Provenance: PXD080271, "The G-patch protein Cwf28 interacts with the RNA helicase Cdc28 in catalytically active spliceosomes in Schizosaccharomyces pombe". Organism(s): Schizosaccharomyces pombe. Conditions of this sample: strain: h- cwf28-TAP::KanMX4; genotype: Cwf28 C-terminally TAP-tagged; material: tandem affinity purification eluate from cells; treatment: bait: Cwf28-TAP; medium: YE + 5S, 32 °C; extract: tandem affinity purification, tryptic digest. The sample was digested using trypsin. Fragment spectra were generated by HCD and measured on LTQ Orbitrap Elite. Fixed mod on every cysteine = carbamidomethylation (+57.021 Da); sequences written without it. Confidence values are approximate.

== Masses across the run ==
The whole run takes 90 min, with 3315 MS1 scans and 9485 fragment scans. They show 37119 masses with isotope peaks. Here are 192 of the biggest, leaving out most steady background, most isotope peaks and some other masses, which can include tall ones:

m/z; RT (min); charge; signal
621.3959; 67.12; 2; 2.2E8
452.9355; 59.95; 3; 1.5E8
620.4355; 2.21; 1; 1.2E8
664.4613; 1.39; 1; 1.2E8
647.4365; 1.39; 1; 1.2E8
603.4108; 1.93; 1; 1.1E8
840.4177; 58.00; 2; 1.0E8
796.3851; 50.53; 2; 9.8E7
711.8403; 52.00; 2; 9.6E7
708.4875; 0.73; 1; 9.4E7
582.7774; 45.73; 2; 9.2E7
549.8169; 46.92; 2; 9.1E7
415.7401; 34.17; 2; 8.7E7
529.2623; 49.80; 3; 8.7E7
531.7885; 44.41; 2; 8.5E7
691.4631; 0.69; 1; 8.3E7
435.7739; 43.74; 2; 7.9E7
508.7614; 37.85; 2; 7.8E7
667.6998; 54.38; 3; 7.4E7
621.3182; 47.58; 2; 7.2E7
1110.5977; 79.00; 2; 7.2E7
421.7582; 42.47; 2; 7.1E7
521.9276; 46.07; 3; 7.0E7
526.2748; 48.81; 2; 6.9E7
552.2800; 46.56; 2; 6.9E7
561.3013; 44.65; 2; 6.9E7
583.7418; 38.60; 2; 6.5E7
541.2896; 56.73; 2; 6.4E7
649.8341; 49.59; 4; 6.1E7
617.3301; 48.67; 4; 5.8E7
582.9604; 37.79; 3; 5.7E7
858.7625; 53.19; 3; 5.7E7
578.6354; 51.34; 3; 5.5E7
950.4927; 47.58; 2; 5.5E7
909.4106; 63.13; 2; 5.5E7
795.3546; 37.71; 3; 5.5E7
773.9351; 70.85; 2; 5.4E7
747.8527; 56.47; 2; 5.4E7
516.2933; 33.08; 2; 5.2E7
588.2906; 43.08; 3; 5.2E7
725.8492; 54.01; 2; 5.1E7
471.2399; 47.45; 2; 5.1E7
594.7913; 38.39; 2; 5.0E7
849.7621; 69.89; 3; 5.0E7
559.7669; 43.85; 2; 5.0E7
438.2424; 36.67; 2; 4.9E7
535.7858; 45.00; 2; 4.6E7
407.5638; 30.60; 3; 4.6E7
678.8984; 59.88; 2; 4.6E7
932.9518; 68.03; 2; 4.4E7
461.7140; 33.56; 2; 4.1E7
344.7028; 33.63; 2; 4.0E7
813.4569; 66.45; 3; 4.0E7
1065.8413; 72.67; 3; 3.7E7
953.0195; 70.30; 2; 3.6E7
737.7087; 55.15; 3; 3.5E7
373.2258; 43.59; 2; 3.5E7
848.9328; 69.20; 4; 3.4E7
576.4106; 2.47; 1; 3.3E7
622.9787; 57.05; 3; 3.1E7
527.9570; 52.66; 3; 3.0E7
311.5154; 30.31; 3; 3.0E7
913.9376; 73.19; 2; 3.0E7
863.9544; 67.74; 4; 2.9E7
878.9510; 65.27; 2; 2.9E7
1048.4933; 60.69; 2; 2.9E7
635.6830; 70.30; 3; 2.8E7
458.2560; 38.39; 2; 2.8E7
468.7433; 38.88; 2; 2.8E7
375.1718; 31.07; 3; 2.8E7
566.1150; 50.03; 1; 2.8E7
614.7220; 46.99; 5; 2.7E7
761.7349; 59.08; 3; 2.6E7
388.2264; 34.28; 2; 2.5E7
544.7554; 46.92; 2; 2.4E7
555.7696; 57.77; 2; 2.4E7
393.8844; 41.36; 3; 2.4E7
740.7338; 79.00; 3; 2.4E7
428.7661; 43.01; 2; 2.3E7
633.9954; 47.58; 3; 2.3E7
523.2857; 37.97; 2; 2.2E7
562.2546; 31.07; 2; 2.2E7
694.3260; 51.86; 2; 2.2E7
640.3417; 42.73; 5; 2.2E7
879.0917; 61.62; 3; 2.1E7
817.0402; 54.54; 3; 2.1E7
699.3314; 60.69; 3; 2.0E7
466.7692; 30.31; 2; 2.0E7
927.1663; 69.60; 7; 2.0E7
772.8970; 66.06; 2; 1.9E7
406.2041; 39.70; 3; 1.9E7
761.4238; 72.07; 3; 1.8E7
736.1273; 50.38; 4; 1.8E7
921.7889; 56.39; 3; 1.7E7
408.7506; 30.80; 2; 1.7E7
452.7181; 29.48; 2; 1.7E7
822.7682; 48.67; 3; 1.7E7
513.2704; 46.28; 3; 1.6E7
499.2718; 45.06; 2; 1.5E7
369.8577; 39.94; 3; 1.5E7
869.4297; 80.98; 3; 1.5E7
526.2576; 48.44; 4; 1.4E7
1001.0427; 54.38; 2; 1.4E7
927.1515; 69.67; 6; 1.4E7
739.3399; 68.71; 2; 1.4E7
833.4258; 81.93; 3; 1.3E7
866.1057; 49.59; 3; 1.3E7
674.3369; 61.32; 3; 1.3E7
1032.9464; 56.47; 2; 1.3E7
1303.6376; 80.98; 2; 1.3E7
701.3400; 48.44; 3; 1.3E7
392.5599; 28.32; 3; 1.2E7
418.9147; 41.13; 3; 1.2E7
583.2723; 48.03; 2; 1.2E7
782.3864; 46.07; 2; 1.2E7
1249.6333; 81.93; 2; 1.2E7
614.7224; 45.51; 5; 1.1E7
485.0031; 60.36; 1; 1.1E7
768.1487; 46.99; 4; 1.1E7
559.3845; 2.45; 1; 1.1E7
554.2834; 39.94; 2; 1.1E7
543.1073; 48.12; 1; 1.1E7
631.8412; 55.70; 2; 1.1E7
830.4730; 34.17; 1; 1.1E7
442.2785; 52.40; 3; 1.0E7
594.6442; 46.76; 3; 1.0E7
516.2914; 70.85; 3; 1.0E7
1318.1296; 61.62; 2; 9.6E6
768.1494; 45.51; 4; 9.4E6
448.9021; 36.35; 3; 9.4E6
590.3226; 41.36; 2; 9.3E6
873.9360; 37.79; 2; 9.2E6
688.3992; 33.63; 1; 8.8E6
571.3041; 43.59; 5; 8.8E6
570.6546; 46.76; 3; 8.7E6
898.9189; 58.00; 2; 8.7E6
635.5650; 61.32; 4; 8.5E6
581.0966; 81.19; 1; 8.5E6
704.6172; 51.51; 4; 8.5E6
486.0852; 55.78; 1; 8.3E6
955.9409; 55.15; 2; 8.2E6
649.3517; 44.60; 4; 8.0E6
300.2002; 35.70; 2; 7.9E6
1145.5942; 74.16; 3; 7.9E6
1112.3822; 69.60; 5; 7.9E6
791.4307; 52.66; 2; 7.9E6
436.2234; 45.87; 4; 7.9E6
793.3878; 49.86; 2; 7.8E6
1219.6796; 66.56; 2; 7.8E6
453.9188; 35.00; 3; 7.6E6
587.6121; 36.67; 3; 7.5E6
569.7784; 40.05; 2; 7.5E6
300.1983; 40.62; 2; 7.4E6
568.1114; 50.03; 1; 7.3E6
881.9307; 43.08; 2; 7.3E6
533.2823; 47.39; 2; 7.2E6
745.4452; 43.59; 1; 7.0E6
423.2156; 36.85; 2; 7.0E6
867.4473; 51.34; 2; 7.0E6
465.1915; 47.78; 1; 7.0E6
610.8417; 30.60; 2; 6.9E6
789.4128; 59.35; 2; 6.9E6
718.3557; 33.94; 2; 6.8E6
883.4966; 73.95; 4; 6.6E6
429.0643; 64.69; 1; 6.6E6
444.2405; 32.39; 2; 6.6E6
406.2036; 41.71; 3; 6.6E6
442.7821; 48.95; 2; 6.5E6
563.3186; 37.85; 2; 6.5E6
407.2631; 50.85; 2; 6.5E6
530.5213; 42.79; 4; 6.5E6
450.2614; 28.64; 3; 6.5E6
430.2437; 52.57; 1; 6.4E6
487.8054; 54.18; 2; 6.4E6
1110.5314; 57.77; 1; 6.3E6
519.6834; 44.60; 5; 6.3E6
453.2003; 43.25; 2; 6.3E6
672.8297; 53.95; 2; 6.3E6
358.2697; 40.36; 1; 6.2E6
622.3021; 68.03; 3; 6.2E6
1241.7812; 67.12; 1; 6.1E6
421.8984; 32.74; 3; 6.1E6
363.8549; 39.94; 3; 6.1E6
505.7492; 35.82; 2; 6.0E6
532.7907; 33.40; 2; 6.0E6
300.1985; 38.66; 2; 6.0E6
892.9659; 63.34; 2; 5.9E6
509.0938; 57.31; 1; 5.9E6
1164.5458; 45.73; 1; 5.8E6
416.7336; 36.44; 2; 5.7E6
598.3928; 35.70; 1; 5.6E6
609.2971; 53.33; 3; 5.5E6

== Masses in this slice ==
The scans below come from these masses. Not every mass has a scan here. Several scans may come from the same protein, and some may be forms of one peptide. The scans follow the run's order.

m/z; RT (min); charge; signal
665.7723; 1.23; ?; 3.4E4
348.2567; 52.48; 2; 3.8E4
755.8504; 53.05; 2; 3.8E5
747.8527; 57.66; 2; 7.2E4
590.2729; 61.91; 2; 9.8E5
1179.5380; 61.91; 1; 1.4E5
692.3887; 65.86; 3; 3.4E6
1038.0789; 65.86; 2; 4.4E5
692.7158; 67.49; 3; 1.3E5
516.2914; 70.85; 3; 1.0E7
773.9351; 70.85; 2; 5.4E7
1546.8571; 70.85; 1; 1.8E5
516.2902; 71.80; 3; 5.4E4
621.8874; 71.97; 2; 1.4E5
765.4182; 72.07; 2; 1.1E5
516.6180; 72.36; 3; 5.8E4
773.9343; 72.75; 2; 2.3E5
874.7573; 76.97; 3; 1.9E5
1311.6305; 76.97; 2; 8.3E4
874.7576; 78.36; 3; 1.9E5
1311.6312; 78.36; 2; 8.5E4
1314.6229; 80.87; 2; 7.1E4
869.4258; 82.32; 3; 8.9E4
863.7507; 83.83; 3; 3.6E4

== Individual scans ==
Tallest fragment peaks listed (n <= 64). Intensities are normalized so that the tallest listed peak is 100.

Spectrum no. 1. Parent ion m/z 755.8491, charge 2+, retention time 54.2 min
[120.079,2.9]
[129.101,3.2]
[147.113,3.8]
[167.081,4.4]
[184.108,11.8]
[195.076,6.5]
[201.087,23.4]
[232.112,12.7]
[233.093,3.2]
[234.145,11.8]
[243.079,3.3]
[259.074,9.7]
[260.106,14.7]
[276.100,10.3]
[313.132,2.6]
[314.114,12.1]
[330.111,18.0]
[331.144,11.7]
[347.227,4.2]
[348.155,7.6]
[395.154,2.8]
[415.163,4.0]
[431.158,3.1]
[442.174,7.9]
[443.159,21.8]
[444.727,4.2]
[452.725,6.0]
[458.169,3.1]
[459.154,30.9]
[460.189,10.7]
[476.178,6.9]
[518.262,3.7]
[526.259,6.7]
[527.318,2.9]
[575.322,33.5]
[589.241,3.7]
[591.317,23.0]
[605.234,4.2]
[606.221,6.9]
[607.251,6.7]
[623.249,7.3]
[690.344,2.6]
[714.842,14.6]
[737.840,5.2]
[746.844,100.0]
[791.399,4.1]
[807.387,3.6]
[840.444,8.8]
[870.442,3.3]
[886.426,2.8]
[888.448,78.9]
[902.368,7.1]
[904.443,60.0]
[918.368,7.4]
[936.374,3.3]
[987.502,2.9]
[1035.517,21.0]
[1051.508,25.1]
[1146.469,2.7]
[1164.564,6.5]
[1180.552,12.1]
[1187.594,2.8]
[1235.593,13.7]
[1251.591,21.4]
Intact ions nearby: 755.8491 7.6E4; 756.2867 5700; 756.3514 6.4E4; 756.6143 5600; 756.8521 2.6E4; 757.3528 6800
Matched peaks:
| m/z | ion |
|---|---|
| 120.079 | imm(F) |
| 129.101 | y1-H2O |
| 147.113 | y1 |
| 201.087 | int(AE) |
| 234.145 | y2 |
| 259.074 | b2-NH3 |
| 276.100 | b2 |
| 330.111 | b3-NH3 |
| 347.227 | y3 |
| 348.155 | int(AEF) |
| 444.727 | y8^2 |
| 458.169 | b4-H2O |
| 459.154 | b4-NH3 |
| 476.178 | b4 |
| 518.262 | y9^2 |
| 575.322 | y5 |
| 605.234 | b5-H2O |
| 606.221 | b5-NH3 |
| 623.249 | b5 |
| 690.344 | y6 |
| 746.844 | parent-H2O^2 |
| 791.399 | y7 |
| 870.442 | y8-H2O |
| 888.448 | y8 |
| 918.368 | b8-H2O |
| 936.374 | b8 |
| 1035.517 | y9 |
| 1146.469 | b10-H2O |
| 1164.564 | y10 |
| 1235.593 | y11 |
Top candidate: QM(ox)AEFPTDPMLSK
Estimated probability: 0.90
Protein: Pre-mRNA-splicing factor ATP-dependent RNA helicase-like protein cdc28 (cdc28, Q10752)

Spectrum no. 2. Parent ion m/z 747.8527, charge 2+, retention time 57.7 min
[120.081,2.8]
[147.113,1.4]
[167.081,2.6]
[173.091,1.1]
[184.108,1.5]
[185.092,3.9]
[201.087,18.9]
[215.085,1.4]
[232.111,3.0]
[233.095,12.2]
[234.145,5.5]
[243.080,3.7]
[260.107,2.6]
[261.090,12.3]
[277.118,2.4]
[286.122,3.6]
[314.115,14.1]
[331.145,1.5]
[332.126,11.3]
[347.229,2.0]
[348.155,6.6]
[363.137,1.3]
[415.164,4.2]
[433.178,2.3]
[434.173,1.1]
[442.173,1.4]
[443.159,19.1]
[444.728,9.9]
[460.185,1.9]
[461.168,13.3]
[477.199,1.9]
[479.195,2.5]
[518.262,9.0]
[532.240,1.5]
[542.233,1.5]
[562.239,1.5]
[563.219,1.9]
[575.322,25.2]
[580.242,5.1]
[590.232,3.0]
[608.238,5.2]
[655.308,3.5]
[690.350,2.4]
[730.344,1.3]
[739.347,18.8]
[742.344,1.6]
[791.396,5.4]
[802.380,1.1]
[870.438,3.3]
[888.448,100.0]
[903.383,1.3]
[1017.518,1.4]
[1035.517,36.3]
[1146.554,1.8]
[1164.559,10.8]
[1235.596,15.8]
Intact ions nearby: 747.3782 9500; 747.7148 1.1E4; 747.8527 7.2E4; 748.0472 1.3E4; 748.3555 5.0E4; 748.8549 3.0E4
Against scan 1, the neutral mass is about 15.99 Da lighter. Recurring here: scan 1's y6, y7, y8, y8^2, y9, y9^2, y10 and y11. Moved by the same mass: scan 1's b2 to 260.107, b4 to 460.185.
Matched peaks:
| m/z | ion |
|---|---|
| 120.081 | imm(F) |
| 147.113 | y1 |
| 173.091 | int(AE-CO) |
| 201.087 | int(AE) |
| 232.111 | a2 |
| 234.145 | y2 |
| 243.080 | b2-NH3 |
| 260.107 | b2 |
| 277.118 | int(EF) |
| 314.115 | b3-NH3 |
| 331.145 | b3 |
| 332.126 | int(MAE) |
| 347.229 | y3 |
| 348.155 | int(AEF) |
| 442.173 | b4-H2O |
| 443.159 | b4-NH3 |
| 444.728 | y8^2 |
| 460.185 | b4 |
| 479.195 | int(MAEF) |
| 518.262 | y9^2 |
| 575.322 | y5 |
| 590.232 | b5-NH3 |
| 655.308 | int(PTDPML) |
| 690.350 | y6 |
| 791.396 | y7 |
| 870.438 | y8-H2O |
| 888.448 | y8 |
| 1035.517 | y9 |
| 1146.554 | y10-H2O |
| 1164.559 | y10 |
| 1235.596 | y11 |
Top candidate: QMAEFPTDPMLSK
Estimated probability: 0.99
Protein: Pre-mRNA-splicing factor ATP-dependent RNA helicase-like protein cdc28 (cdc28, Q10752)

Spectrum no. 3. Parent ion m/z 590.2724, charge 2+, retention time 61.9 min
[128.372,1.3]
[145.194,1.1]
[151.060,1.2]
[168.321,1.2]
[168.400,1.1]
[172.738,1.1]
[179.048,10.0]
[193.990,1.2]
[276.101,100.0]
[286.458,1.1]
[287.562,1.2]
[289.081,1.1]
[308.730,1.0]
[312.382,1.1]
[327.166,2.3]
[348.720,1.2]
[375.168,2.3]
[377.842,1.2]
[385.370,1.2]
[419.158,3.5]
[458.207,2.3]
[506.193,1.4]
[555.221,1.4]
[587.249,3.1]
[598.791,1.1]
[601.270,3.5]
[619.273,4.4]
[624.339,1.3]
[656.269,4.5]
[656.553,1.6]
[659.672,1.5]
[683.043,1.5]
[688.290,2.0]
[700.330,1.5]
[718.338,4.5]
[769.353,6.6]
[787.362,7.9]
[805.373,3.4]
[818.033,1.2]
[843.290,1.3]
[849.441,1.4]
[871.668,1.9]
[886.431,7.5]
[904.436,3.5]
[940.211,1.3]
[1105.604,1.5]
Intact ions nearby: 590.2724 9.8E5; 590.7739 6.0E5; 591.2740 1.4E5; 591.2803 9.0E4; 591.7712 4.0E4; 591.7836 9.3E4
Matched peaks:
| m/z | ion |
|---|---|
| 179.048 | y1 |
| 276.101 | y2 |
| 375.168 | y3 |
| 419.158 | b4 |
| 506.193 | b5 |
| 619.273 | b6 |
| 700.330 | b7-H2O |
| 718.338 | b7 |
| 787.362 | b8-H2O |
| 805.373 | b8 |
| 886.431 | b9-H2O |
| 904.436 | b9 |
Top candidate: TGMESLVSVPC
Estimated probability: 0.99
Protein: Pre-mRNA-splicing factor ATP-dependent RNA helicase-like protein cdc28 (cdc28, Q10752)

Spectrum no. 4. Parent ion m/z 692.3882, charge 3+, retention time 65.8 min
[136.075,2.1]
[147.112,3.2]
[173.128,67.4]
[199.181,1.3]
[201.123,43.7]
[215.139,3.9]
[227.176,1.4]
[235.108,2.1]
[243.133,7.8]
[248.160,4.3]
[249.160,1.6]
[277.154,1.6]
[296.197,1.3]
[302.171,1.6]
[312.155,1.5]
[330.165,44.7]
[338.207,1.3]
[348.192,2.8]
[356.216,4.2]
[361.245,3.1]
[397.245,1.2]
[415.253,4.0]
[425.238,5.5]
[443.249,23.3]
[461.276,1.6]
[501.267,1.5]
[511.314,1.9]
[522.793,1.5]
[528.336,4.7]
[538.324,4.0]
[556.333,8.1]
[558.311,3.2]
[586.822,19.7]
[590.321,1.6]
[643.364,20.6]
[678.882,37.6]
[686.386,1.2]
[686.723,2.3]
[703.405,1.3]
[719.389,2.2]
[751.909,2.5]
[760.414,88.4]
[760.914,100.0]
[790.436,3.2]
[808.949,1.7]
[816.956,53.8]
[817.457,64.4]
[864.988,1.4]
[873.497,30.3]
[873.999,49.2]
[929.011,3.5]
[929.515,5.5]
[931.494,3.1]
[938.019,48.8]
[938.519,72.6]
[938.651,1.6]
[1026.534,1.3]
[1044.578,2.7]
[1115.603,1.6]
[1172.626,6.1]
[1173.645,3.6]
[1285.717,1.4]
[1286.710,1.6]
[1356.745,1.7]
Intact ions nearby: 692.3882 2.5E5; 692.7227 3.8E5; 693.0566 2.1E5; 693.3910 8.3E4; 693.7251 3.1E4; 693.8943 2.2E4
Matched peaks:
| m/z | ion |
|---|---|
| 136.075 | imm(Y) |
| 147.112 | y1 |
| 173.128 | a2 |
| 199.181 | int(LL-CO) |
| 201.123 | b2 |
| 215.139 | int(LT) |
| 227.176 | int(LL) |
| 235.108 | int(YA) |
| 243.133 | int(LE) |
| 248.160 | y2 |
| 249.160 | int(LY-CO) |
| 277.154 | int(LY) |
| 302.171 | a3 |
| 312.155 | b3-H2O |
| 330.165 | b3 |
| 338.207 | int(LEL-H2O) |
| 348.192 | int(LYA) |
| 356.216 | int(LEL) |
| 361.245 | y3 |
| 415.253 | a4 |
| 425.238 | b4-H2O |
| 443.249 | b4 |
| 461.276 | int(LLYA) |
| 522.793 | y9^2 |
| 528.336 | a5 |
| 538.324 | b5-H2O |
| 556.333 | b5 |
| 558.311 | y10^2 |
| 586.822 | y11^2 |
| 643.364 | y12^2 |
| 678.882 | y13^2 |
| 686.386 | parent-H2O^3 |
| 686.723 | parent-H2O^3 13C |
| 703.405 | y6 |
| 719.389 | b6 |
| 760.414 | y14^2 |
| 760.914 | y14^2 13C |
| 790.436 | b7 |
| 816.956 | y15^2 |
| 817.457 | y7 |
| 864.988 | y16-NH3^2 |
| 873.497 | y16^2 |
| 873.999 | y16^2 13C |
| 929.011 | y17-H2O^2 |
| 929.515 | y17-H2O^2 13C |
| 931.494 | y8 |
| 938.019 | y17^2 |
| 938.519 | y17^2 13C |
| 1044.578 | y9 |
| 1172.626 | y11 |
| 1285.717 | y12 |
| 1286.710 | y12 13C |
| 1356.745 | y13 |
Top candidate: SLELLYALGALNNRGELTK
Estimated probability: 0.99
Protein: Pre-mRNA-splicing factor ATP-dependent RNA helicase-like protein cdc28 (cdc28, Q10752)

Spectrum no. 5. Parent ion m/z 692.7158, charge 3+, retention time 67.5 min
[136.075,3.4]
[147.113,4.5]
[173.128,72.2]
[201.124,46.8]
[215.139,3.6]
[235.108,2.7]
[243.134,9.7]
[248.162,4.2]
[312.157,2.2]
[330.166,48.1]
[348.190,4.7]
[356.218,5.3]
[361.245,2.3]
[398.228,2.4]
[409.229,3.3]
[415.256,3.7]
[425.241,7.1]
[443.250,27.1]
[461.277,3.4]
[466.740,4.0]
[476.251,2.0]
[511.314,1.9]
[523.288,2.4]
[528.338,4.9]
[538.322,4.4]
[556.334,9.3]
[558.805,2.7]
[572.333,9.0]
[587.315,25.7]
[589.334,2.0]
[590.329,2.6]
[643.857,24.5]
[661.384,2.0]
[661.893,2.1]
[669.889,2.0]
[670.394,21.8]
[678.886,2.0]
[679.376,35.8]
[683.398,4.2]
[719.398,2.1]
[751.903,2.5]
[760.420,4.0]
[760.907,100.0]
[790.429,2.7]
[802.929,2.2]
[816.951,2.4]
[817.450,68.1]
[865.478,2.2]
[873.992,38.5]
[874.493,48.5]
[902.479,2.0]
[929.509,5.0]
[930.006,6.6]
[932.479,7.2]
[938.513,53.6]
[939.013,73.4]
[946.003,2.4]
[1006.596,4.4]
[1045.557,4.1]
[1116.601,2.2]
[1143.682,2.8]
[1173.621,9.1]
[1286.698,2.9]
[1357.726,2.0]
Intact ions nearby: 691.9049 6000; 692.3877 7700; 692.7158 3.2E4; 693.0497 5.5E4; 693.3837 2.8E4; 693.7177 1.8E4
Relative to scan 4, this peptide measures about 0.98 Da heavier. The peaks in common include that scan's b4, b5, b6, b7, y1, y2, y3 and y7. Shifted by that mass, divided by the ion's charge: scan 4's y8 to 932.479, y9 to 1045.557, y9^2 to 523.288, y10^2 to 558.805, y11 to 1173.621.
Matched peaks:
| m/z | ion |
|---|---|
| 136.075 | imm(Y) |
| 147.113 | y1 |
| 173.128 | a2 |
| 201.124 | b2 |
| 215.139 | int(LT) |
| 235.108 | int(YA) |
| 243.134 | int(LE) |
| 248.162 | y2 |
| 312.157 | b3-H2O |
| 330.166 | b3 |
| 348.190 | int(LYA) |
| 356.218 | int(LEL) |
| 361.245 | y3 |
| 409.229 | y7^2 |
| 415.256 | a4 |
| 425.241 | b4-H2O |
| 443.250 | b4 |
| 461.277 | int(LLYA) |
| 466.740 | y8^2 |
| 523.288 | y9^2 |
| 528.338 | a5 |
| 538.322 | b5-H2O |
| 556.334 | b5 |
| 558.805 | y10^2 |
| 587.315 | y11^2 |
| 643.857 | y12^2 |
| 679.376 | y13^2 |
| 719.398 | b6 |
| 751.903 | y14-H2O^2 |
| 760.907 | y14^2 |
| 790.429 | b7 |
| 817.450 | y7 |
| 865.478 | y16-NH3^2 |
| 873.992 | y16^2 |
| 874.493 | y16^2 13C |
| 929.509 | y17-H2O^2 |
| 930.006 | y17-NH3^2 |
| 932.479 | y8 |
| 938.513 | y17^2 |
| 939.013 | y17^2 13C |
| 1045.557 | y9 |
| 1116.601 | y10 |
| 1173.621 | y11 |
| 1286.698 | y12 |
Top candidate: SLELLYALGALN(deam)NRGELTK
Estimated probability: 0.70
Also possible: SLELLYALGALNN(deam)RGELTK (0.25)
Protein: Pre-mRNA-splicing factor ATP-dependent RNA helicase-like protein cdc28 (cdc28, Q10752)

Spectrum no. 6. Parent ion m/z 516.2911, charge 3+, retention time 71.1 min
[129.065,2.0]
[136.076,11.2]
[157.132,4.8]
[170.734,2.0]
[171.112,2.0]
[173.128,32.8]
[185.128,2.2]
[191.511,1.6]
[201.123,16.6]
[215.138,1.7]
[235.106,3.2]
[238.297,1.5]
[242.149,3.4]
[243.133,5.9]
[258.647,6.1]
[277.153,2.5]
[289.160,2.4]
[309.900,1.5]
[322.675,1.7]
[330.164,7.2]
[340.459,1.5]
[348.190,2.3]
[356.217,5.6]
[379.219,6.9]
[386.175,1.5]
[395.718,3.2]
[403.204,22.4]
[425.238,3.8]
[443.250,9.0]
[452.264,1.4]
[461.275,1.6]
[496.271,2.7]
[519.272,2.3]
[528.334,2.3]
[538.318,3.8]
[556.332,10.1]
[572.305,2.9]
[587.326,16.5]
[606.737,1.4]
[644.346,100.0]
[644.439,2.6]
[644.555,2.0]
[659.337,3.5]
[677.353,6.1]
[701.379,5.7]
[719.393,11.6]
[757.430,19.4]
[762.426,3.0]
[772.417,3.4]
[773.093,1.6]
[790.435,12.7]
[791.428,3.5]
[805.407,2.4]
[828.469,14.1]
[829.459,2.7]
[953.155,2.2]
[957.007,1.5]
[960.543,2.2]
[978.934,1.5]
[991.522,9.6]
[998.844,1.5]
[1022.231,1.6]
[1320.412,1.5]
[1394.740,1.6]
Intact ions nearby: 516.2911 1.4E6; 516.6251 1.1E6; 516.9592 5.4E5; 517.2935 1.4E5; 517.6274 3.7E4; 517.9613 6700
Compared with scan 4, this peptide measures about 528.29 Da lighter. Shared peaks include scan 4's b2, b3, b4, b5, b6 and b7. Shifted by that mass, divided by the ion's charge: that scan's y7 to 289.160 (y2 here), y8 to 403.204 (y3 here), y9^2 to 258.647 (y4^2 here), y11 to 644.346 (y6 here), y11^2 to 322.675 (y6^2 here).
Matched peaks:
| m/z | ion |
|---|---|
| 129.065 | int(GA) |
| 136.076 | imm(Y) |
| 157.132 | int(AL-CO) |
| 171.112 | int(LG) |
| 173.128 | a2 |
| 185.128 | int(AL) |
| 201.123 | b2 |
| 215.138 | int(LE-CO) |
| 235.106 | int(YA) |
| 242.149 | int(ALG) |
| 243.133 | int(LE) |
| 258.647 | y4^2 |
| 277.153 | int(LY) |
| 289.160 | y2 |
| 322.675 | y6^2 |
| 330.164 | b3 |
| 348.190 | int(LYA) |
| 356.217 | int(LEL) |
| 379.219 | y7^2 |
| 386.175 | y3-NH3 |
| 403.204 | y3 |
| 425.238 | b4-H2O |
| 443.250 | b4 |
| 461.275 | int(LLYA) |
| 496.271 | y9^2 |
| 528.334 | a5 |
| 538.318 | b5-H2O |
| 556.332 | b5 |
| 587.326 | y5 |
| 644.346 | y6 |
| 701.379 | b6-H2O |
| 719.393 | b6 |
| 757.430 | y7 |
| 772.417 | b7-H2O |
| 790.435 | b7 |
| 828.469 | y8 |
| 960.543 | b9 |
| 991.522 | y9 |
Top candidate: SLELLYALGALNNR
Estimated probability: 0.99
Protein: Pre-mRNA-splicing factor ATP-dependent RNA helicase-like protein cdc28 (cdc28, Q10752)

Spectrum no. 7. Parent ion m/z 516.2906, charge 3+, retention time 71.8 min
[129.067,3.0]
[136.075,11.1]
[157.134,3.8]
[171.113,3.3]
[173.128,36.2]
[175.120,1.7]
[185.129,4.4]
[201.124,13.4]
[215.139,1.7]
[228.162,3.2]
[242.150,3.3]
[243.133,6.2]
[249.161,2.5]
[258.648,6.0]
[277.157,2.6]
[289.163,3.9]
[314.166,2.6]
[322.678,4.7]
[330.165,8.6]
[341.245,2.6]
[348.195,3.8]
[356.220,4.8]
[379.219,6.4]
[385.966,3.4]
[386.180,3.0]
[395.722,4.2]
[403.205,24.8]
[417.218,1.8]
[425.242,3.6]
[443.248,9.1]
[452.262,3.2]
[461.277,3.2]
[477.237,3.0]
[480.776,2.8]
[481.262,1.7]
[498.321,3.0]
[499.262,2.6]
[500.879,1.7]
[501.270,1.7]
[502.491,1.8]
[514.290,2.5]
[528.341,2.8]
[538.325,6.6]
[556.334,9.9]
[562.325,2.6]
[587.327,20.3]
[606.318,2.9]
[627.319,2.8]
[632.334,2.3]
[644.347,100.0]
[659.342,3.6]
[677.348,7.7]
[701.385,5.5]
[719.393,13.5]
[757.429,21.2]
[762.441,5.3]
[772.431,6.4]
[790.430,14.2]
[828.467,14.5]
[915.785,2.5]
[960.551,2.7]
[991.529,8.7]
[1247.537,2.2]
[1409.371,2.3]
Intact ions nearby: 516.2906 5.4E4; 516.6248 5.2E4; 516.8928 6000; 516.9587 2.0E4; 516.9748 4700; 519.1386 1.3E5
Same precursor as scan 6. Shared peaks include scan 6's y4^2, y5, y6, y6^2, y7, y7^2, y8 and y9.
Matched peaks:
| m/z | ion |
|---|---|
| 129.067 | int(GA) |
| 136.075 | imm(Y) |
| 157.134 | int(AL-CO) |
| 171.113 | int(LG) |
| 173.128 | a2 |
| 175.120 | y1 |
| 185.129 | int(AL) |
| 201.124 | b2 |
| 215.139 | int(LE-CO) |
| 242.150 | int(ALG) |
| 243.133 | int(LE) |
| 258.648 | y4^2 |
| 289.163 | y2 |
| 314.166 | y6-NH3^2 |
| 322.678 | y6^2 |
| 330.165 | b3 |
| 356.220 | int(LEL) |
| 379.219 | y7^2 |
| 386.180 | y3-NH3 |
| 403.205 | y3 |
| 425.242 | b4-H2O |
| 443.248 | b4 |
| 461.277 | int(LLYA) |
| 499.262 | y4-NH3 |
| 528.341 | a5 |
| 538.325 | b5-H2O |
| 556.334 | b5 |
| 587.327 | y5 |
| 627.319 | y6-NH3 |
| 644.347 | y6 |
| 701.385 | b6-H2O |
| 719.393 | b6 |
| 757.429 | y7 |
| 762.441 | a7 |
| 772.431 | b7-H2O |
| 790.430 | b7 |
| 828.467 | y8 |
| 960.551 | b9 |
| 991.529 | y9 |
Top candidate: SLELLYALGALNNR
Estimated probability: 0.99
Protein: Pre-mRNA-splicing factor ATP-dependent RNA helicase-like protein cdc28 (cdc28, Q10752)

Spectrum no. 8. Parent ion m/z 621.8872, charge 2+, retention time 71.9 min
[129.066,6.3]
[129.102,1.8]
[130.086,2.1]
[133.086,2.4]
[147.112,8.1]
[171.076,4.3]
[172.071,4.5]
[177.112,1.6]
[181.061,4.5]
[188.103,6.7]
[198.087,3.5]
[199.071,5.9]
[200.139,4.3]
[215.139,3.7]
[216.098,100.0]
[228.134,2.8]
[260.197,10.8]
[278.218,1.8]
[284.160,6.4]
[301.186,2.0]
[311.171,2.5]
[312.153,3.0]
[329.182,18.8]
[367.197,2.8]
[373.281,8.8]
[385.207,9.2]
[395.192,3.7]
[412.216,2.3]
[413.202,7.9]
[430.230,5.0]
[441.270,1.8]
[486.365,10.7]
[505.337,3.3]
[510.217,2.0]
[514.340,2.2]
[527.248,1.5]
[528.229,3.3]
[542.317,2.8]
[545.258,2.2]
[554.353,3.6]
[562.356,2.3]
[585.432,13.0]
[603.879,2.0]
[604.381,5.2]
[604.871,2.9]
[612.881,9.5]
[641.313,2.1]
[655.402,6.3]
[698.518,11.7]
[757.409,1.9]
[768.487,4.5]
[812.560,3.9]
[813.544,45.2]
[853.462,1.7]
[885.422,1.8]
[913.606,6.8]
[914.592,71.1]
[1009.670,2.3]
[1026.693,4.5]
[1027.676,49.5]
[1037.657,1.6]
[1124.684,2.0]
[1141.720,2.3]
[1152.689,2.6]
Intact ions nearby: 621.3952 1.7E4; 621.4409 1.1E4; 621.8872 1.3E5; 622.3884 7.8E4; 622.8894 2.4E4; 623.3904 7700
Matched peaks:
| m/z | ion |
|---|---|
| 129.102 | y1-H2O |
| 130.086 | y1-NH3 |
| 147.112 | y1 |
| 188.103 | a2 |
| 198.087 | b2-H2O |
| 199.071 | b2-NH3 |
| 200.139 | int(NL-CO) |
| 215.139 | int(LT) |
| 216.098 | b2 |
| 228.134 | int(NL) |
| 260.197 | y2 |
| 301.186 | a3 |
| 311.171 | b3-H2O |
| 312.153 | b3-NH3 |
| 329.182 | b3 |
| 373.281 | y3 |
| 412.216 | b4-H2O |
| 413.202 | b4-NH3 |
| 430.230 | b4 |
| 441.270 | int(N(deam)IVL) |
| 486.365 | y4 |
| 505.337 | y9-H2O^2 |
| 514.340 | y9^2 |
| 527.248 | b5-H2O |
| 528.229 | b5-NH3 |
| 545.258 | b5 |
| 562.356 | y10-H2O^2 |
| 585.432 | y5 |
| 612.881 | parent-H2O^2 |
| 641.313 | b6-NH3 |
| 698.518 | y6 |
| 757.409 | b7 |
| 813.544 | y7 |
| 853.462 | b8-NH3 |
| 914.592 | y8 |
| 1009.670 | y9-H2O |
| 1027.676 | y9 |
| 1124.684 | y10-NH3 |
| 1141.720 | y10 |
Top candidate: TNLTN(deam)IVLLLK
Estimated probability: 0.99
Protein: Pre-mRNA-splicing factor ATP-dependent RNA helicase-like protein cdc28 (cdc28, Q10752)

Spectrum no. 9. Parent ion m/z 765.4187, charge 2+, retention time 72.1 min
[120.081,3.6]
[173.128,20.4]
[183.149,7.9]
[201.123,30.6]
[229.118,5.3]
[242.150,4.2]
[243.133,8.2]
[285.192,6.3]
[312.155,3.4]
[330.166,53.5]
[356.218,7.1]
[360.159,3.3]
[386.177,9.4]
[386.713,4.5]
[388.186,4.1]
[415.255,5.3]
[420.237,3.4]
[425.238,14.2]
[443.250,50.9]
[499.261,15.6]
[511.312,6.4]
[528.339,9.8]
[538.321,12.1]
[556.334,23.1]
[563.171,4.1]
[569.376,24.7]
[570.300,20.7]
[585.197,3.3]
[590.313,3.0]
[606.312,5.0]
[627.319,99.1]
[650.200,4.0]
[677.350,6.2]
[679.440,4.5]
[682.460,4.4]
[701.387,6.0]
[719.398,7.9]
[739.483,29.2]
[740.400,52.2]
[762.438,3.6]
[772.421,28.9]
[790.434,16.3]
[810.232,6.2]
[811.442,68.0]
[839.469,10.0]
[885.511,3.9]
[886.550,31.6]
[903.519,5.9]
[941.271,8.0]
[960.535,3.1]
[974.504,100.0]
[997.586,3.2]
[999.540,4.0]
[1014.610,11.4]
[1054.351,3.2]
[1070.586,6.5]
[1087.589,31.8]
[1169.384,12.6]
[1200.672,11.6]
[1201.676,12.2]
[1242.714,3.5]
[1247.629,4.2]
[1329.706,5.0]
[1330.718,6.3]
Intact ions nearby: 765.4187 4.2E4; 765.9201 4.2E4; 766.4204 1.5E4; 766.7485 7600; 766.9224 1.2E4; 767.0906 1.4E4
Matched peaks:
| m/z | ion |
|---|---|
| 173.128 | a2 |
| 201.123 | b2 |
| 242.150 | int(ALG) |
| 243.133 | int(LE) |
| 312.155 | b3-H2O |
| 330.166 | b3 |
| 356.218 | int(LEL) |
| 386.177 | y3 |
| 415.255 | a4 |
| 425.238 | b4-H2O |
| 443.250 | b4 |
| 499.261 | y4 |
| 528.339 | a5 |
| 538.321 | b5-H2O |
| 556.334 | b5 |
| 570.300 | y5 |
| 627.319 | y6 |
| 701.387 | b6-H2O |
| 719.398 | b6 |
| 740.400 | y7 |
| 762.438 | a7 |
| 772.421 | b7-H2O |
| 790.434 | b7 |
| 811.442 | y8 |
| 885.511 | b8-H2O |
| 903.519 | b8 |
| 960.535 | b9 |
| 974.504 | y9 |
| 1087.589 | y10 |
| 1200.672 | y11 |
| 1201.676 | y11 13C |
| 1329.706 | y12 |
| 1330.718 | y12 13C |
Top candidate: SLELLYALGALNN(-nh3)R
Estimated probability: 0.35
Also possible: SLELLYALGALN(-nh3)NR (0.35)
Protein: Pre-mRNA-splicing factor ATP-dependent RNA helicase-like protein cdc28 (cdc28, Q10752), if the peptide is right

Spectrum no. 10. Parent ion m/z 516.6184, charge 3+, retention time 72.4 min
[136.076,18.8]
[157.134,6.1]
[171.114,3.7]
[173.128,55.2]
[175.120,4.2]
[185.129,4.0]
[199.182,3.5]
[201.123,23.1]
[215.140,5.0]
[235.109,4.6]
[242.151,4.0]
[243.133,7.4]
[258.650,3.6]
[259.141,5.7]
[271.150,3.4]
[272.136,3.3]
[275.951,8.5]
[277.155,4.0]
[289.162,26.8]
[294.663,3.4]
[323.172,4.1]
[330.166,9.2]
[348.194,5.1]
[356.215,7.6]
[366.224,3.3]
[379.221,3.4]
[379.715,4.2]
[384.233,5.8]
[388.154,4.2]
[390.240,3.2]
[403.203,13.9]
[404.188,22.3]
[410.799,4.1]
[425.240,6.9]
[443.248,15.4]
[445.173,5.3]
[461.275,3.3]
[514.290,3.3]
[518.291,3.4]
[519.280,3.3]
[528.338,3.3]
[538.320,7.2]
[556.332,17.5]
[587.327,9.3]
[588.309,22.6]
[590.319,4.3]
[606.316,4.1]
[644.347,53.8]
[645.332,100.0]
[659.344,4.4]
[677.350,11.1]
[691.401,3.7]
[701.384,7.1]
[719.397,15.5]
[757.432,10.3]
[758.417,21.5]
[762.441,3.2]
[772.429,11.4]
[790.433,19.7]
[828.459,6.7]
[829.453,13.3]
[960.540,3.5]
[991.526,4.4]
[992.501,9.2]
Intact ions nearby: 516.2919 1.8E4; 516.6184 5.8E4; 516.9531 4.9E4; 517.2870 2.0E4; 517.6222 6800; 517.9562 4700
Relative to scan 6, the neutral mass is about 0.98 Da heavier. Recurring here: that scan's b2, b3, b4, b5, b6, b7, b9 and y2. Moved by the same mass, divided by the ion's charge: scan 6's y3 to 404.188, y4^2 to 259.141, y5 to 588.309, y6 to 645.332, y6^2 to 323.172.
Matched peaks:
| m/z | ion |
|---|---|
| 136.076 | imm(Y) |
| 157.134 | int(AL-CO) |
| 171.114 | int(LG) |
| 173.128 | a2 |
| 175.120 | y1 |
| 185.129 | int(AL) |
| 201.123 | b2 |
| 215.140 | int(LE-CO) |
| 235.109 | int(YA) |
| 242.151 | int(ALG) |
| 243.133 | int(LE) |
| 259.141 | y4^2 |
| 271.150 | y2-H2O |
| 272.136 | y2-NH3 |
| 277.155 | int(LY) |
| 289.162 | y2 |
| 294.663 | y5^2 |
| 323.172 | y6^2 |
| 330.166 | b3 |
| 348.194 | int(LYA) |
| 379.715 | y7^2 |
| 390.240 | int(LLY) |
| 404.188 | y3 |
| 425.240 | b4-H2O |
| 443.248 | b4 |
| 461.275 | int(LLYA) |
| 519.280 | int(ELLY) |
| 528.338 | a5 |
| 538.320 | b5-H2O |
| 556.332 | b5 |
| 588.309 | y5 |
| 645.332 | y6 |
| 691.401 | a6 |
| 701.384 | b6-H2O |
| 719.397 | b6 |
| 758.417 | y7 |
| 762.441 | a7 |
| 772.429 | b7-H2O |
| 790.433 | b7 |
| 829.453 | y8 |
| 960.540 | b9 |
Top candidate: SLELLYALGALN(deam)NR
Estimated probability: 0.98
Protein: Pre-mRNA-splicing factor ATP-dependent RNA helicase-like protein cdc28 (cdc28, Q10752)

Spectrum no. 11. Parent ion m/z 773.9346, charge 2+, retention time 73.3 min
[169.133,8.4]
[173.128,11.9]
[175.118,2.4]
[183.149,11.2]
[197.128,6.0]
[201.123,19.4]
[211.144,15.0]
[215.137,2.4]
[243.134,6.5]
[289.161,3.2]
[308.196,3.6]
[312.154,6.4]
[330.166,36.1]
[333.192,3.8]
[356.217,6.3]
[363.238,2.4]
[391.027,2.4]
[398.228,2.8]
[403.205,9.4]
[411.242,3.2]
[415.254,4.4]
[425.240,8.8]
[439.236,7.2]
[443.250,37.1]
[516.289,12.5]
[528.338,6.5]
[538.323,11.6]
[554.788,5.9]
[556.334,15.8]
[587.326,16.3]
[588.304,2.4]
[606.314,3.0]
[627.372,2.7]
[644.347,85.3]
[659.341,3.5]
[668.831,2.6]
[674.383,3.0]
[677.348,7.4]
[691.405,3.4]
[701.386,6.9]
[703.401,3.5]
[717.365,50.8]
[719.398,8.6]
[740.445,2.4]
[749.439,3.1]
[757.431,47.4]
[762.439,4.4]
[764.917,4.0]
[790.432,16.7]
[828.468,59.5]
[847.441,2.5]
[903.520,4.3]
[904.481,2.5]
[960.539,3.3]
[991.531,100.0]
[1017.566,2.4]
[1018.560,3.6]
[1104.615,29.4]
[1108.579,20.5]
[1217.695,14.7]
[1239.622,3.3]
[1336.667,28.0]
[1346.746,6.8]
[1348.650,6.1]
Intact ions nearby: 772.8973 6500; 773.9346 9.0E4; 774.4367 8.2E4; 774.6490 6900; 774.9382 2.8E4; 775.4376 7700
Same neutral mass as scan 6, at another charge, but 2 min later. Shared peaks include scan 6's b9, y2, y3, y5, y6, y7, y8 and y9.
Matched peaks:
| m/z | ion |
|---|---|
| 173.128 | a2 |
| 175.118 | y1 |
| 201.123 | b2 |
| 215.137 | int(LE-CO) |
| 243.134 | int(LE) |
| 289.161 | y2 |
| 312.154 | b3-H2O |
| 330.166 | b3 |
| 356.217 | int(LEL) |
| 403.205 | y3 |
| 415.254 | a4 |
| 425.240 | b4-H2O |
| 443.250 | b4 |
| 516.289 | y4 |
| 528.338 | a5 |
| 538.323 | b5-H2O |
| 556.334 | b5 |
| 587.326 | y5 |
| 644.347 | y6 |
| 691.405 | a6 |
| 701.386 | b6-H2O |
| 719.398 | b6 |
| 757.431 | y7 |
| 762.439 | a7 |
| 790.432 | b7 |
| 828.468 | y8 |
| 903.520 | b8 |
| 960.539 | b9 |
| 991.531 | y9 |
| 1104.615 | y10 |
| 1217.695 | y11 |
| 1346.746 | y12 |
Top candidate: SLELLYALGALNNR
Estimated probability: 0.99
Protein: Pre-mRNA-splicing factor ATP-dependent RNA helicase-like protein cdc28 (cdc28, Q10752)

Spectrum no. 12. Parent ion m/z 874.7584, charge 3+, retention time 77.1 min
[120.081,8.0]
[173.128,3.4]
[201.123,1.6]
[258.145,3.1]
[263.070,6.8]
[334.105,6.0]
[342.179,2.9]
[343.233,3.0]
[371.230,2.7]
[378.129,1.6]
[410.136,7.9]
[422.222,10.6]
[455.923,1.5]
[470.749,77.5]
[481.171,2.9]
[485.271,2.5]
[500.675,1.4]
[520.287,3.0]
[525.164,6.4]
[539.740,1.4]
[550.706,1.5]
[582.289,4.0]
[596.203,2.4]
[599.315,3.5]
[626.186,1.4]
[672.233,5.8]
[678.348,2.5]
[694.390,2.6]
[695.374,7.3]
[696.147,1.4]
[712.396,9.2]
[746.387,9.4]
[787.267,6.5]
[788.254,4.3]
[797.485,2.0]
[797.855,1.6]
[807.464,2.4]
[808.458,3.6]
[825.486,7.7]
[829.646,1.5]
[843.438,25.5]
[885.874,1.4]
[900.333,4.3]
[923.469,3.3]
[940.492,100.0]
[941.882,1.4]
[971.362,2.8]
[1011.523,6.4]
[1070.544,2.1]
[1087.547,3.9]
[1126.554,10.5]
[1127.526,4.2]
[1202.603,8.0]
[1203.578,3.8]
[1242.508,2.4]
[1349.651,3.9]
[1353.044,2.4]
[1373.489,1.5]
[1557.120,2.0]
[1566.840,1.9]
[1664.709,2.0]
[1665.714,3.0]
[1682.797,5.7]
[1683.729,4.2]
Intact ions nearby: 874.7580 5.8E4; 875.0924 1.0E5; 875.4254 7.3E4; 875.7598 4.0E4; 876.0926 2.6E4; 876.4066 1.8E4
Matched peaks:
| m/z | ion |
|---|---|
| 120.081 | imm(F) |
| 173.128 | a2 |
| 201.123 | b2 |
| 258.145 | b3 |
| 263.070 | int(M(ox)D) |
| 334.105 | int(M(ox)DA) |
| 342.179 | int(INN) |
| 343.233 | a4 |
| 371.230 | b4 |
| 378.129 | int(DFD) |
| 410.136 | int(DFM(ox)) |
| 422.222 | y7^2 |
| 470.749 | y8^2 |
| 481.171 | int(FM(ox)DA) |
| 485.271 | b5 |
| 520.287 | y4 |
| 525.164 | int(DFM(ox)D) |
| 582.289 | b6-NH3 |
| 599.315 | b6 |
| 694.390 | b7-H2O |
| 695.374 | b7-NH3 |
| 712.396 | b7 |
| 746.387 | y6 |
| 797.485 | a8 |
| 807.464 | b8-H2O |
| 808.458 | b8-NH3 |
| 825.486 | b8 |
| 843.438 | y7 |
| 1011.523 | y9 |
| 1070.544 | b10-NH3 |
| 1126.554 | y10 |
| 1202.603 | b11 |
Top candidate: SLGINNLLDFDFM(ox)DAPPPETLMR
Estimated probability: 0.99
Protein: Pre-mRNA-splicing factor ATP-dependent RNA helicase-like protein cdc28 (cdc28, Q10752)

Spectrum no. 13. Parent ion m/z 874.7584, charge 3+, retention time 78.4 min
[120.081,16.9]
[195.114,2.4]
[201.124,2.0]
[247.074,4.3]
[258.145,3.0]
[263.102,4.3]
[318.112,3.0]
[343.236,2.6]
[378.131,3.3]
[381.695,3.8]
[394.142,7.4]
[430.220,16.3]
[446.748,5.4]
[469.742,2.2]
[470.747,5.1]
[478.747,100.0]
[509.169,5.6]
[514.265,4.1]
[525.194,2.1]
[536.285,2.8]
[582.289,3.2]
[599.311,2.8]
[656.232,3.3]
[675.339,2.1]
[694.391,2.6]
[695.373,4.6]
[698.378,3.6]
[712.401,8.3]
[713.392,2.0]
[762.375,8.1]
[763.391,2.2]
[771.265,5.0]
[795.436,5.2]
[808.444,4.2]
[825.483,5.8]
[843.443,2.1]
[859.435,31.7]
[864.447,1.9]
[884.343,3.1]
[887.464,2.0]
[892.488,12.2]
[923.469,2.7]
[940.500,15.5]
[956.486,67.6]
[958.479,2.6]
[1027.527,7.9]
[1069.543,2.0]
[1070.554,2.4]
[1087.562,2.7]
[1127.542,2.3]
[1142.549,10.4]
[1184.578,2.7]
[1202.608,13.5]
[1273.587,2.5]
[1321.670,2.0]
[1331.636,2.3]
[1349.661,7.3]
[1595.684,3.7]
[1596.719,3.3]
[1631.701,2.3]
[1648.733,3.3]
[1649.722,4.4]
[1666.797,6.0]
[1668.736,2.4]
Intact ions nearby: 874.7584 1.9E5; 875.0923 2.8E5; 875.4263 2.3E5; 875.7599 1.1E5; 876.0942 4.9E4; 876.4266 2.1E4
The same precursor as scan 12. A modification may sit on another residue here, which would move the fragments between the two sites. Shared peaks include scan 12's b2, b3, b6, b7, b8 and b11.
Matched peaks:
| m/z | ion |
|---|---|
| 120.081 | imm(F) |
| 195.114 | int(PP) |
| 201.124 | b2 |
| 247.074 | int(MD) |
| 258.145 | b3 |
| 263.102 | int(DF) |
| 318.112 | int(MDA) |
| 378.131 | int(DFD) |
| 381.695 | y6^2 |
| 394.142 | int(DFM) |
| 430.220 | y7^2 |
| 446.748 | y8-CH4SO^2 |
| 469.742 | y8-H2O^2 |
| 478.747 | y8^2 |
| 509.169 | int(DFMD) |
| 514.265 | y9^2 |
| 525.194 | int(DFDF) |
| 536.285 | y4 |
| 582.289 | b6-NH3 |
| 599.311 | b6 |
| 694.391 | b7-H2O |
| 695.373 | b7-NH3 |
| 698.378 | y6-CH4SO |
| 712.401 | b7 |
| 762.375 | y6 |
| 795.436 | y7-CH4SO |
| 808.444 | b8-NH3 |
| 825.483 | b8 |
| 859.435 | y7 |
| 892.488 | y8-CH4SO |
| 923.469 | b9-NH3 |
| 940.500 | b9 |
| 956.486 | y8 |
| 1027.527 | y9 |
| 1070.554 | b10-NH3 |
| 1087.562 | b10 |
| 1142.549 | y10 |
| 1184.578 | b11-H2O |
| 1202.608 | b11 |
| 1273.587 | y11 |
| 1321.670 | a12 |
| 1349.661 | b12 |
| 1649.722 | b15-NH3 |
| 1666.797 | b15 |
Top candidate: SLGINNLLDFDFMDAPPPETLM(ox)R
Estimated probability: 0.99
Protein: Pre-mRNA-splicing factor ATP-dependent RNA helicase-like protein cdc28 (cdc28, Q10752)

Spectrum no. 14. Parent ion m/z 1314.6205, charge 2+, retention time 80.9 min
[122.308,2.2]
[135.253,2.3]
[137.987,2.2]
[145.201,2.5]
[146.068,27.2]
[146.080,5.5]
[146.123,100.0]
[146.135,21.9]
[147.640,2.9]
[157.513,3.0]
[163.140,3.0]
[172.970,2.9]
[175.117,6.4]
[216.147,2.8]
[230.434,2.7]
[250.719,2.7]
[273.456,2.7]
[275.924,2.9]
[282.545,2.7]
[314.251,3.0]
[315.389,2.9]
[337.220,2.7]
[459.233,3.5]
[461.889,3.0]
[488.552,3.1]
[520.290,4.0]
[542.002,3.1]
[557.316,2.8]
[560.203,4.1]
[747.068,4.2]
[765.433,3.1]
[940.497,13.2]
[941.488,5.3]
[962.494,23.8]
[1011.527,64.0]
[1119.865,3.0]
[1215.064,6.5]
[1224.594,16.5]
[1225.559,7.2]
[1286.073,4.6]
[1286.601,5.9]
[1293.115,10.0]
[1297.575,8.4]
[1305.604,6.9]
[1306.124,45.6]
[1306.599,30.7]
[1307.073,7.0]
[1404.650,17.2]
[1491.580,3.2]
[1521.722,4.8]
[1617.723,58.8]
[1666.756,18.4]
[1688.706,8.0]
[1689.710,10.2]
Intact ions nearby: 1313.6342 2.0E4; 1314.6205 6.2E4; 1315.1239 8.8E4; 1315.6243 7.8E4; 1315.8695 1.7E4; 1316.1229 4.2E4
Matched peaks:
| m/z | ion |
|---|---|
| 175.117 | y1 |
| 520.290 | y4 |
| 940.497 | y8 |
| 962.494 | b9 |
| 1011.527 | y9 |
| 1224.594 | b11 |
| 1305.604 | parent-H2O^2 |
| 1306.124 | parent-NH3^2 |
| 1404.650 | y12 |
| 1617.723 | b14 |
| 1666.756 | y14 |
Top candidate: SLGINNLLDFDFMDAPPPETLMR, carrying a sodium ion in place of a proton (+21.982 Da) at an undetermined site
Estimated probability: 0.35
Protein: Pre-mRNA-splicing factor ATP-dependent RNA helicase-like protein cdc28 (cdc28, Q10752), if the peptide is right

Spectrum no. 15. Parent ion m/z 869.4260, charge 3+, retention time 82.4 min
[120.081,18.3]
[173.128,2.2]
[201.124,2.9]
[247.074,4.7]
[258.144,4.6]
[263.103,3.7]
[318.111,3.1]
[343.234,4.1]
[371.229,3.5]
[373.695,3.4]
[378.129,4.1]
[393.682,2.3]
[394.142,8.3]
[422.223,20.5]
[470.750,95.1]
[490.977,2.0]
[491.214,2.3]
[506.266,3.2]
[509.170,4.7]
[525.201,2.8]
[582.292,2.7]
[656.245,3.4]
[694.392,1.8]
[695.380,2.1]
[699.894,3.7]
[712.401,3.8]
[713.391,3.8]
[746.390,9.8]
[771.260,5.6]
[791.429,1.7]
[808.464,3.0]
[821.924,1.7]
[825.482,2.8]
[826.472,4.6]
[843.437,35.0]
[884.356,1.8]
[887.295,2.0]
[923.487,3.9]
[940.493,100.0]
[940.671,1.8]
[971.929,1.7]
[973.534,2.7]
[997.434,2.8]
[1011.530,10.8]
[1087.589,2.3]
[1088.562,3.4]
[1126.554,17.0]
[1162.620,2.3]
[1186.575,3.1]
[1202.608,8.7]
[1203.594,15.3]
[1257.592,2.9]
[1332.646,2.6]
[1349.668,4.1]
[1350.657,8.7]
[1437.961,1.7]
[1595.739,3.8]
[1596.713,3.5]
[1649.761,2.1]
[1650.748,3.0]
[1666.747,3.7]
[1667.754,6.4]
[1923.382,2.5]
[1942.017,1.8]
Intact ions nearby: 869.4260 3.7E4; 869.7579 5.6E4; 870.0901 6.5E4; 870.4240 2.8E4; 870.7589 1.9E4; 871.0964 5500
Relative to scan 12, this peptide measures about 16.00 Da lighter. Recurring here: that scan's b8, b11, y6, y7, y7^2, y8^2, y9 and y10.
Matched peaks:
| m/z | ion |
|---|---|
| 120.081 | imm(F) |
| 173.128 | a2 |
| 201.124 | b2 |
| 247.074 | int(MD) |
| 258.144 | b3 |
| 263.103 | int(DF) |
| 318.111 | int(MDA) |
| 343.234 | a4 |
| 371.229 | b4 |
| 373.695 | y6^2 |
| 378.129 | int(DFD) |
| 394.142 | int(DFM) |
| 422.223 | y7^2 |
| 470.750 | y8^2 |
| 491.214 | int(LDFD) |
| 506.266 | y9^2 |
| 509.170 | int(DFMD) |
| 525.201 | int(DFDF) |
| 582.292 | b6-NH3 |
| 694.392 | b7-H2O |
| 695.380 | b7-NH3 |
| 712.401 | b7 |
| 746.390 | y6 |
| 808.464 | b8-NH3 |
| 825.482 | b8 |
| 843.437 | y7 |
| 923.487 | b9-NH3 |
| 1011.530 | y9 |
| 1087.589 | b10 |
| 1126.554 | y10 |
| 1202.608 | b11 |
| 1203.594 | y21^2 |
| 1257.592 | y11 |
| 1332.646 | b12-NH3 |
| 1349.668 | b12 |
| 1595.739 | b14 |
| 1649.761 | b15-NH3 |
Top candidate: SLGINNLLDFDFMDAPPPETLMR
Estimated probability: 0.99
Protein: Pre-mRNA-splicing factor ATP-dependent RNA helicase-like protein cdc28 (cdc28, Q10752)

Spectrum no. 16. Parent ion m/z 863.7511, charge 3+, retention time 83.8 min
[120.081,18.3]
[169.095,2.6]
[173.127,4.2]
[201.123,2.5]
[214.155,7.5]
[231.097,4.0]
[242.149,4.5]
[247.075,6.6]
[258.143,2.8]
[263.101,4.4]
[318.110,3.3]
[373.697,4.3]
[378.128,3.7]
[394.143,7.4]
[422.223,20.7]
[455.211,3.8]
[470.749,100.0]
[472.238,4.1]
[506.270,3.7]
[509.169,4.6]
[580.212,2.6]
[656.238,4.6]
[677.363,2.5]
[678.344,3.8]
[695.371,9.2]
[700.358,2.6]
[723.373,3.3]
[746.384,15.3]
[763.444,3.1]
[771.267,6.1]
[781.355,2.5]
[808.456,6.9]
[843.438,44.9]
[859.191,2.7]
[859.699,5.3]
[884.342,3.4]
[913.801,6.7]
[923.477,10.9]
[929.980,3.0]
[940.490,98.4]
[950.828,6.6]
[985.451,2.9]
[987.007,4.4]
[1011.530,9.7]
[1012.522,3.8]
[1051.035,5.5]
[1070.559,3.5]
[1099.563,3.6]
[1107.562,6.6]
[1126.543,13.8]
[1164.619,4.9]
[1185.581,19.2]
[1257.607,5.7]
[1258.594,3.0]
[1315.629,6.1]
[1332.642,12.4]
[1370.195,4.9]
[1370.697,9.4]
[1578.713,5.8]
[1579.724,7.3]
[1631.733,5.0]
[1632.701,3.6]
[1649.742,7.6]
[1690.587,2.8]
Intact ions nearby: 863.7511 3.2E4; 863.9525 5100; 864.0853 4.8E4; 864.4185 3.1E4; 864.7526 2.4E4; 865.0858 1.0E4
Matched peaks:
| m/z | ion |
|---|---|
| 120.081 | imm(F) |
| 169.095 | int(AP) |
| 173.127 | a2 |
| 201.123 | b2 |
| 231.097 | int(ET) |
| 247.075 | int(MD) |
| 258.143 | b3 |
| 263.101 | int(DF) |
| 318.110 | int(MDA) |
| 373.697 | y6^2 |
| 378.128 | int(DFD) |
| 394.143 | int(DFM) |
| 422.223 | y7^2 |
| 470.749 | y8^2 |
| 506.270 | y9^2 |
| 509.169 | int(DFMD) |
| 677.363 | b7-H2O |
| 678.344 | b7-NH3 |
| 695.371 | b7 |
| 746.384 | y6 |
| 808.456 | b8 |
| 843.438 | y7 |
| 923.477 | b9 |
| 940.490 | y8 |
| 1011.530 | y9 |
| 1070.559 | b10 |
| 1126.543 | y10 |
| 1185.581 | b11 |
| 1257.607 | y11 |
| 1315.629 | b12-NH3 |
| 1332.642 | b12 |
| 1578.713 | b14 |
| 1579.724 | b14 13C |
| 1631.733 | b15-H2O |
| 1632.701 | b15-NH3 |
| 1649.742 | b15 |
Top candidate: SLGIN(-nh3)NLLDFDFMDAPPPETLMR
Estimated probability: 0.35
Also possible: SLGINN(-nh3)LLDFDFMDAPPPETLMR (0.35)
Protein: Pre-mRNA-splicing factor ATP-dependent RNA helicase-like protein cdc28 (cdc28, Q10752), if the peptide is right

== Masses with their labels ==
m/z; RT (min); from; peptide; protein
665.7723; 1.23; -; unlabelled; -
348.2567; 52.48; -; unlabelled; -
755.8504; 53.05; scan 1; QM(ox)AEFPTDPMLSK; cdc28
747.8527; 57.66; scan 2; QMAEFPTDPMLSK; cdc28
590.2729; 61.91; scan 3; TGMESLVSVPC; cdc28
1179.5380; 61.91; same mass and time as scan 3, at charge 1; TGMESLVSVPC; cdc28
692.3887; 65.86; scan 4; SLELLYALGALNNRGELTK; cdc28
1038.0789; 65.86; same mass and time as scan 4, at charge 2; SLELLYALGALNNRGELTK; cdc28
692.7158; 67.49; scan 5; SLELLYALGALN(deam)NRGELTK (site uncertain); cdc28
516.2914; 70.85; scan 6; SLELLYALGALNNR; cdc28
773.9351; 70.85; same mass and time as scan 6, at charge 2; SLELLYALGALNNR; cdc28
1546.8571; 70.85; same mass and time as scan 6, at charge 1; SLELLYALGALNNR; cdc28
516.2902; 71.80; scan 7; SLELLYALGALNNR; cdc28
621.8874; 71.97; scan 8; TNLTN(deam)IVLLLK; cdc28
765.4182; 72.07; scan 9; SLELLYALGALNN(-nh3)R (only a guess); cdc28, if the peptide is right
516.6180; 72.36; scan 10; SLELLYALGALN(deam)NR; cdc28
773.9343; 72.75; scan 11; SLELLYALGALNNR; cdc28
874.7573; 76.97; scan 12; SLGINNLLDFDFM(ox)DAPPPETLMR; cdc28
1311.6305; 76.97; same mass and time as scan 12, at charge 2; SLGINNLLDFDFM(ox)DAPPPETLMR; cdc28
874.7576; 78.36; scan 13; SLGINNLLDFDFMDAPPPETLM(ox)R; cdc28
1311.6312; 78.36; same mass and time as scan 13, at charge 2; SLGINNLLDFDFMDAPPPETLM(ox)R; cdc28
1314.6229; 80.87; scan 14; SLGINNLLDFDFMDAPPPETLMR plus a sodium ion in place of a proton (+21.982 Da), site not determined (only a guess); cdc28, if the peptide is right
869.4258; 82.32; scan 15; SLGINNLLDFDFMDAPPPETLMR; cdc28
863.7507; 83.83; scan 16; SLGIN(-nh3)NLLDFDFMDAPPPETLMR (only a guess); cdc28, if the peptide is right

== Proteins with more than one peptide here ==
- Scans 1, 2, 3, 4, 5, 6, 7, 8, 10, 11, 12, 13 and 15: 6 peptides of Pre-mRNA-splicing factor ATP-dependent RNA helicase-like protein cdc28 (cdc28, Q10752). These scans cover residues 723-733, 777-829 and 833-845 of its 1055 residues. Scans 9, 14 and 16 may belong here too.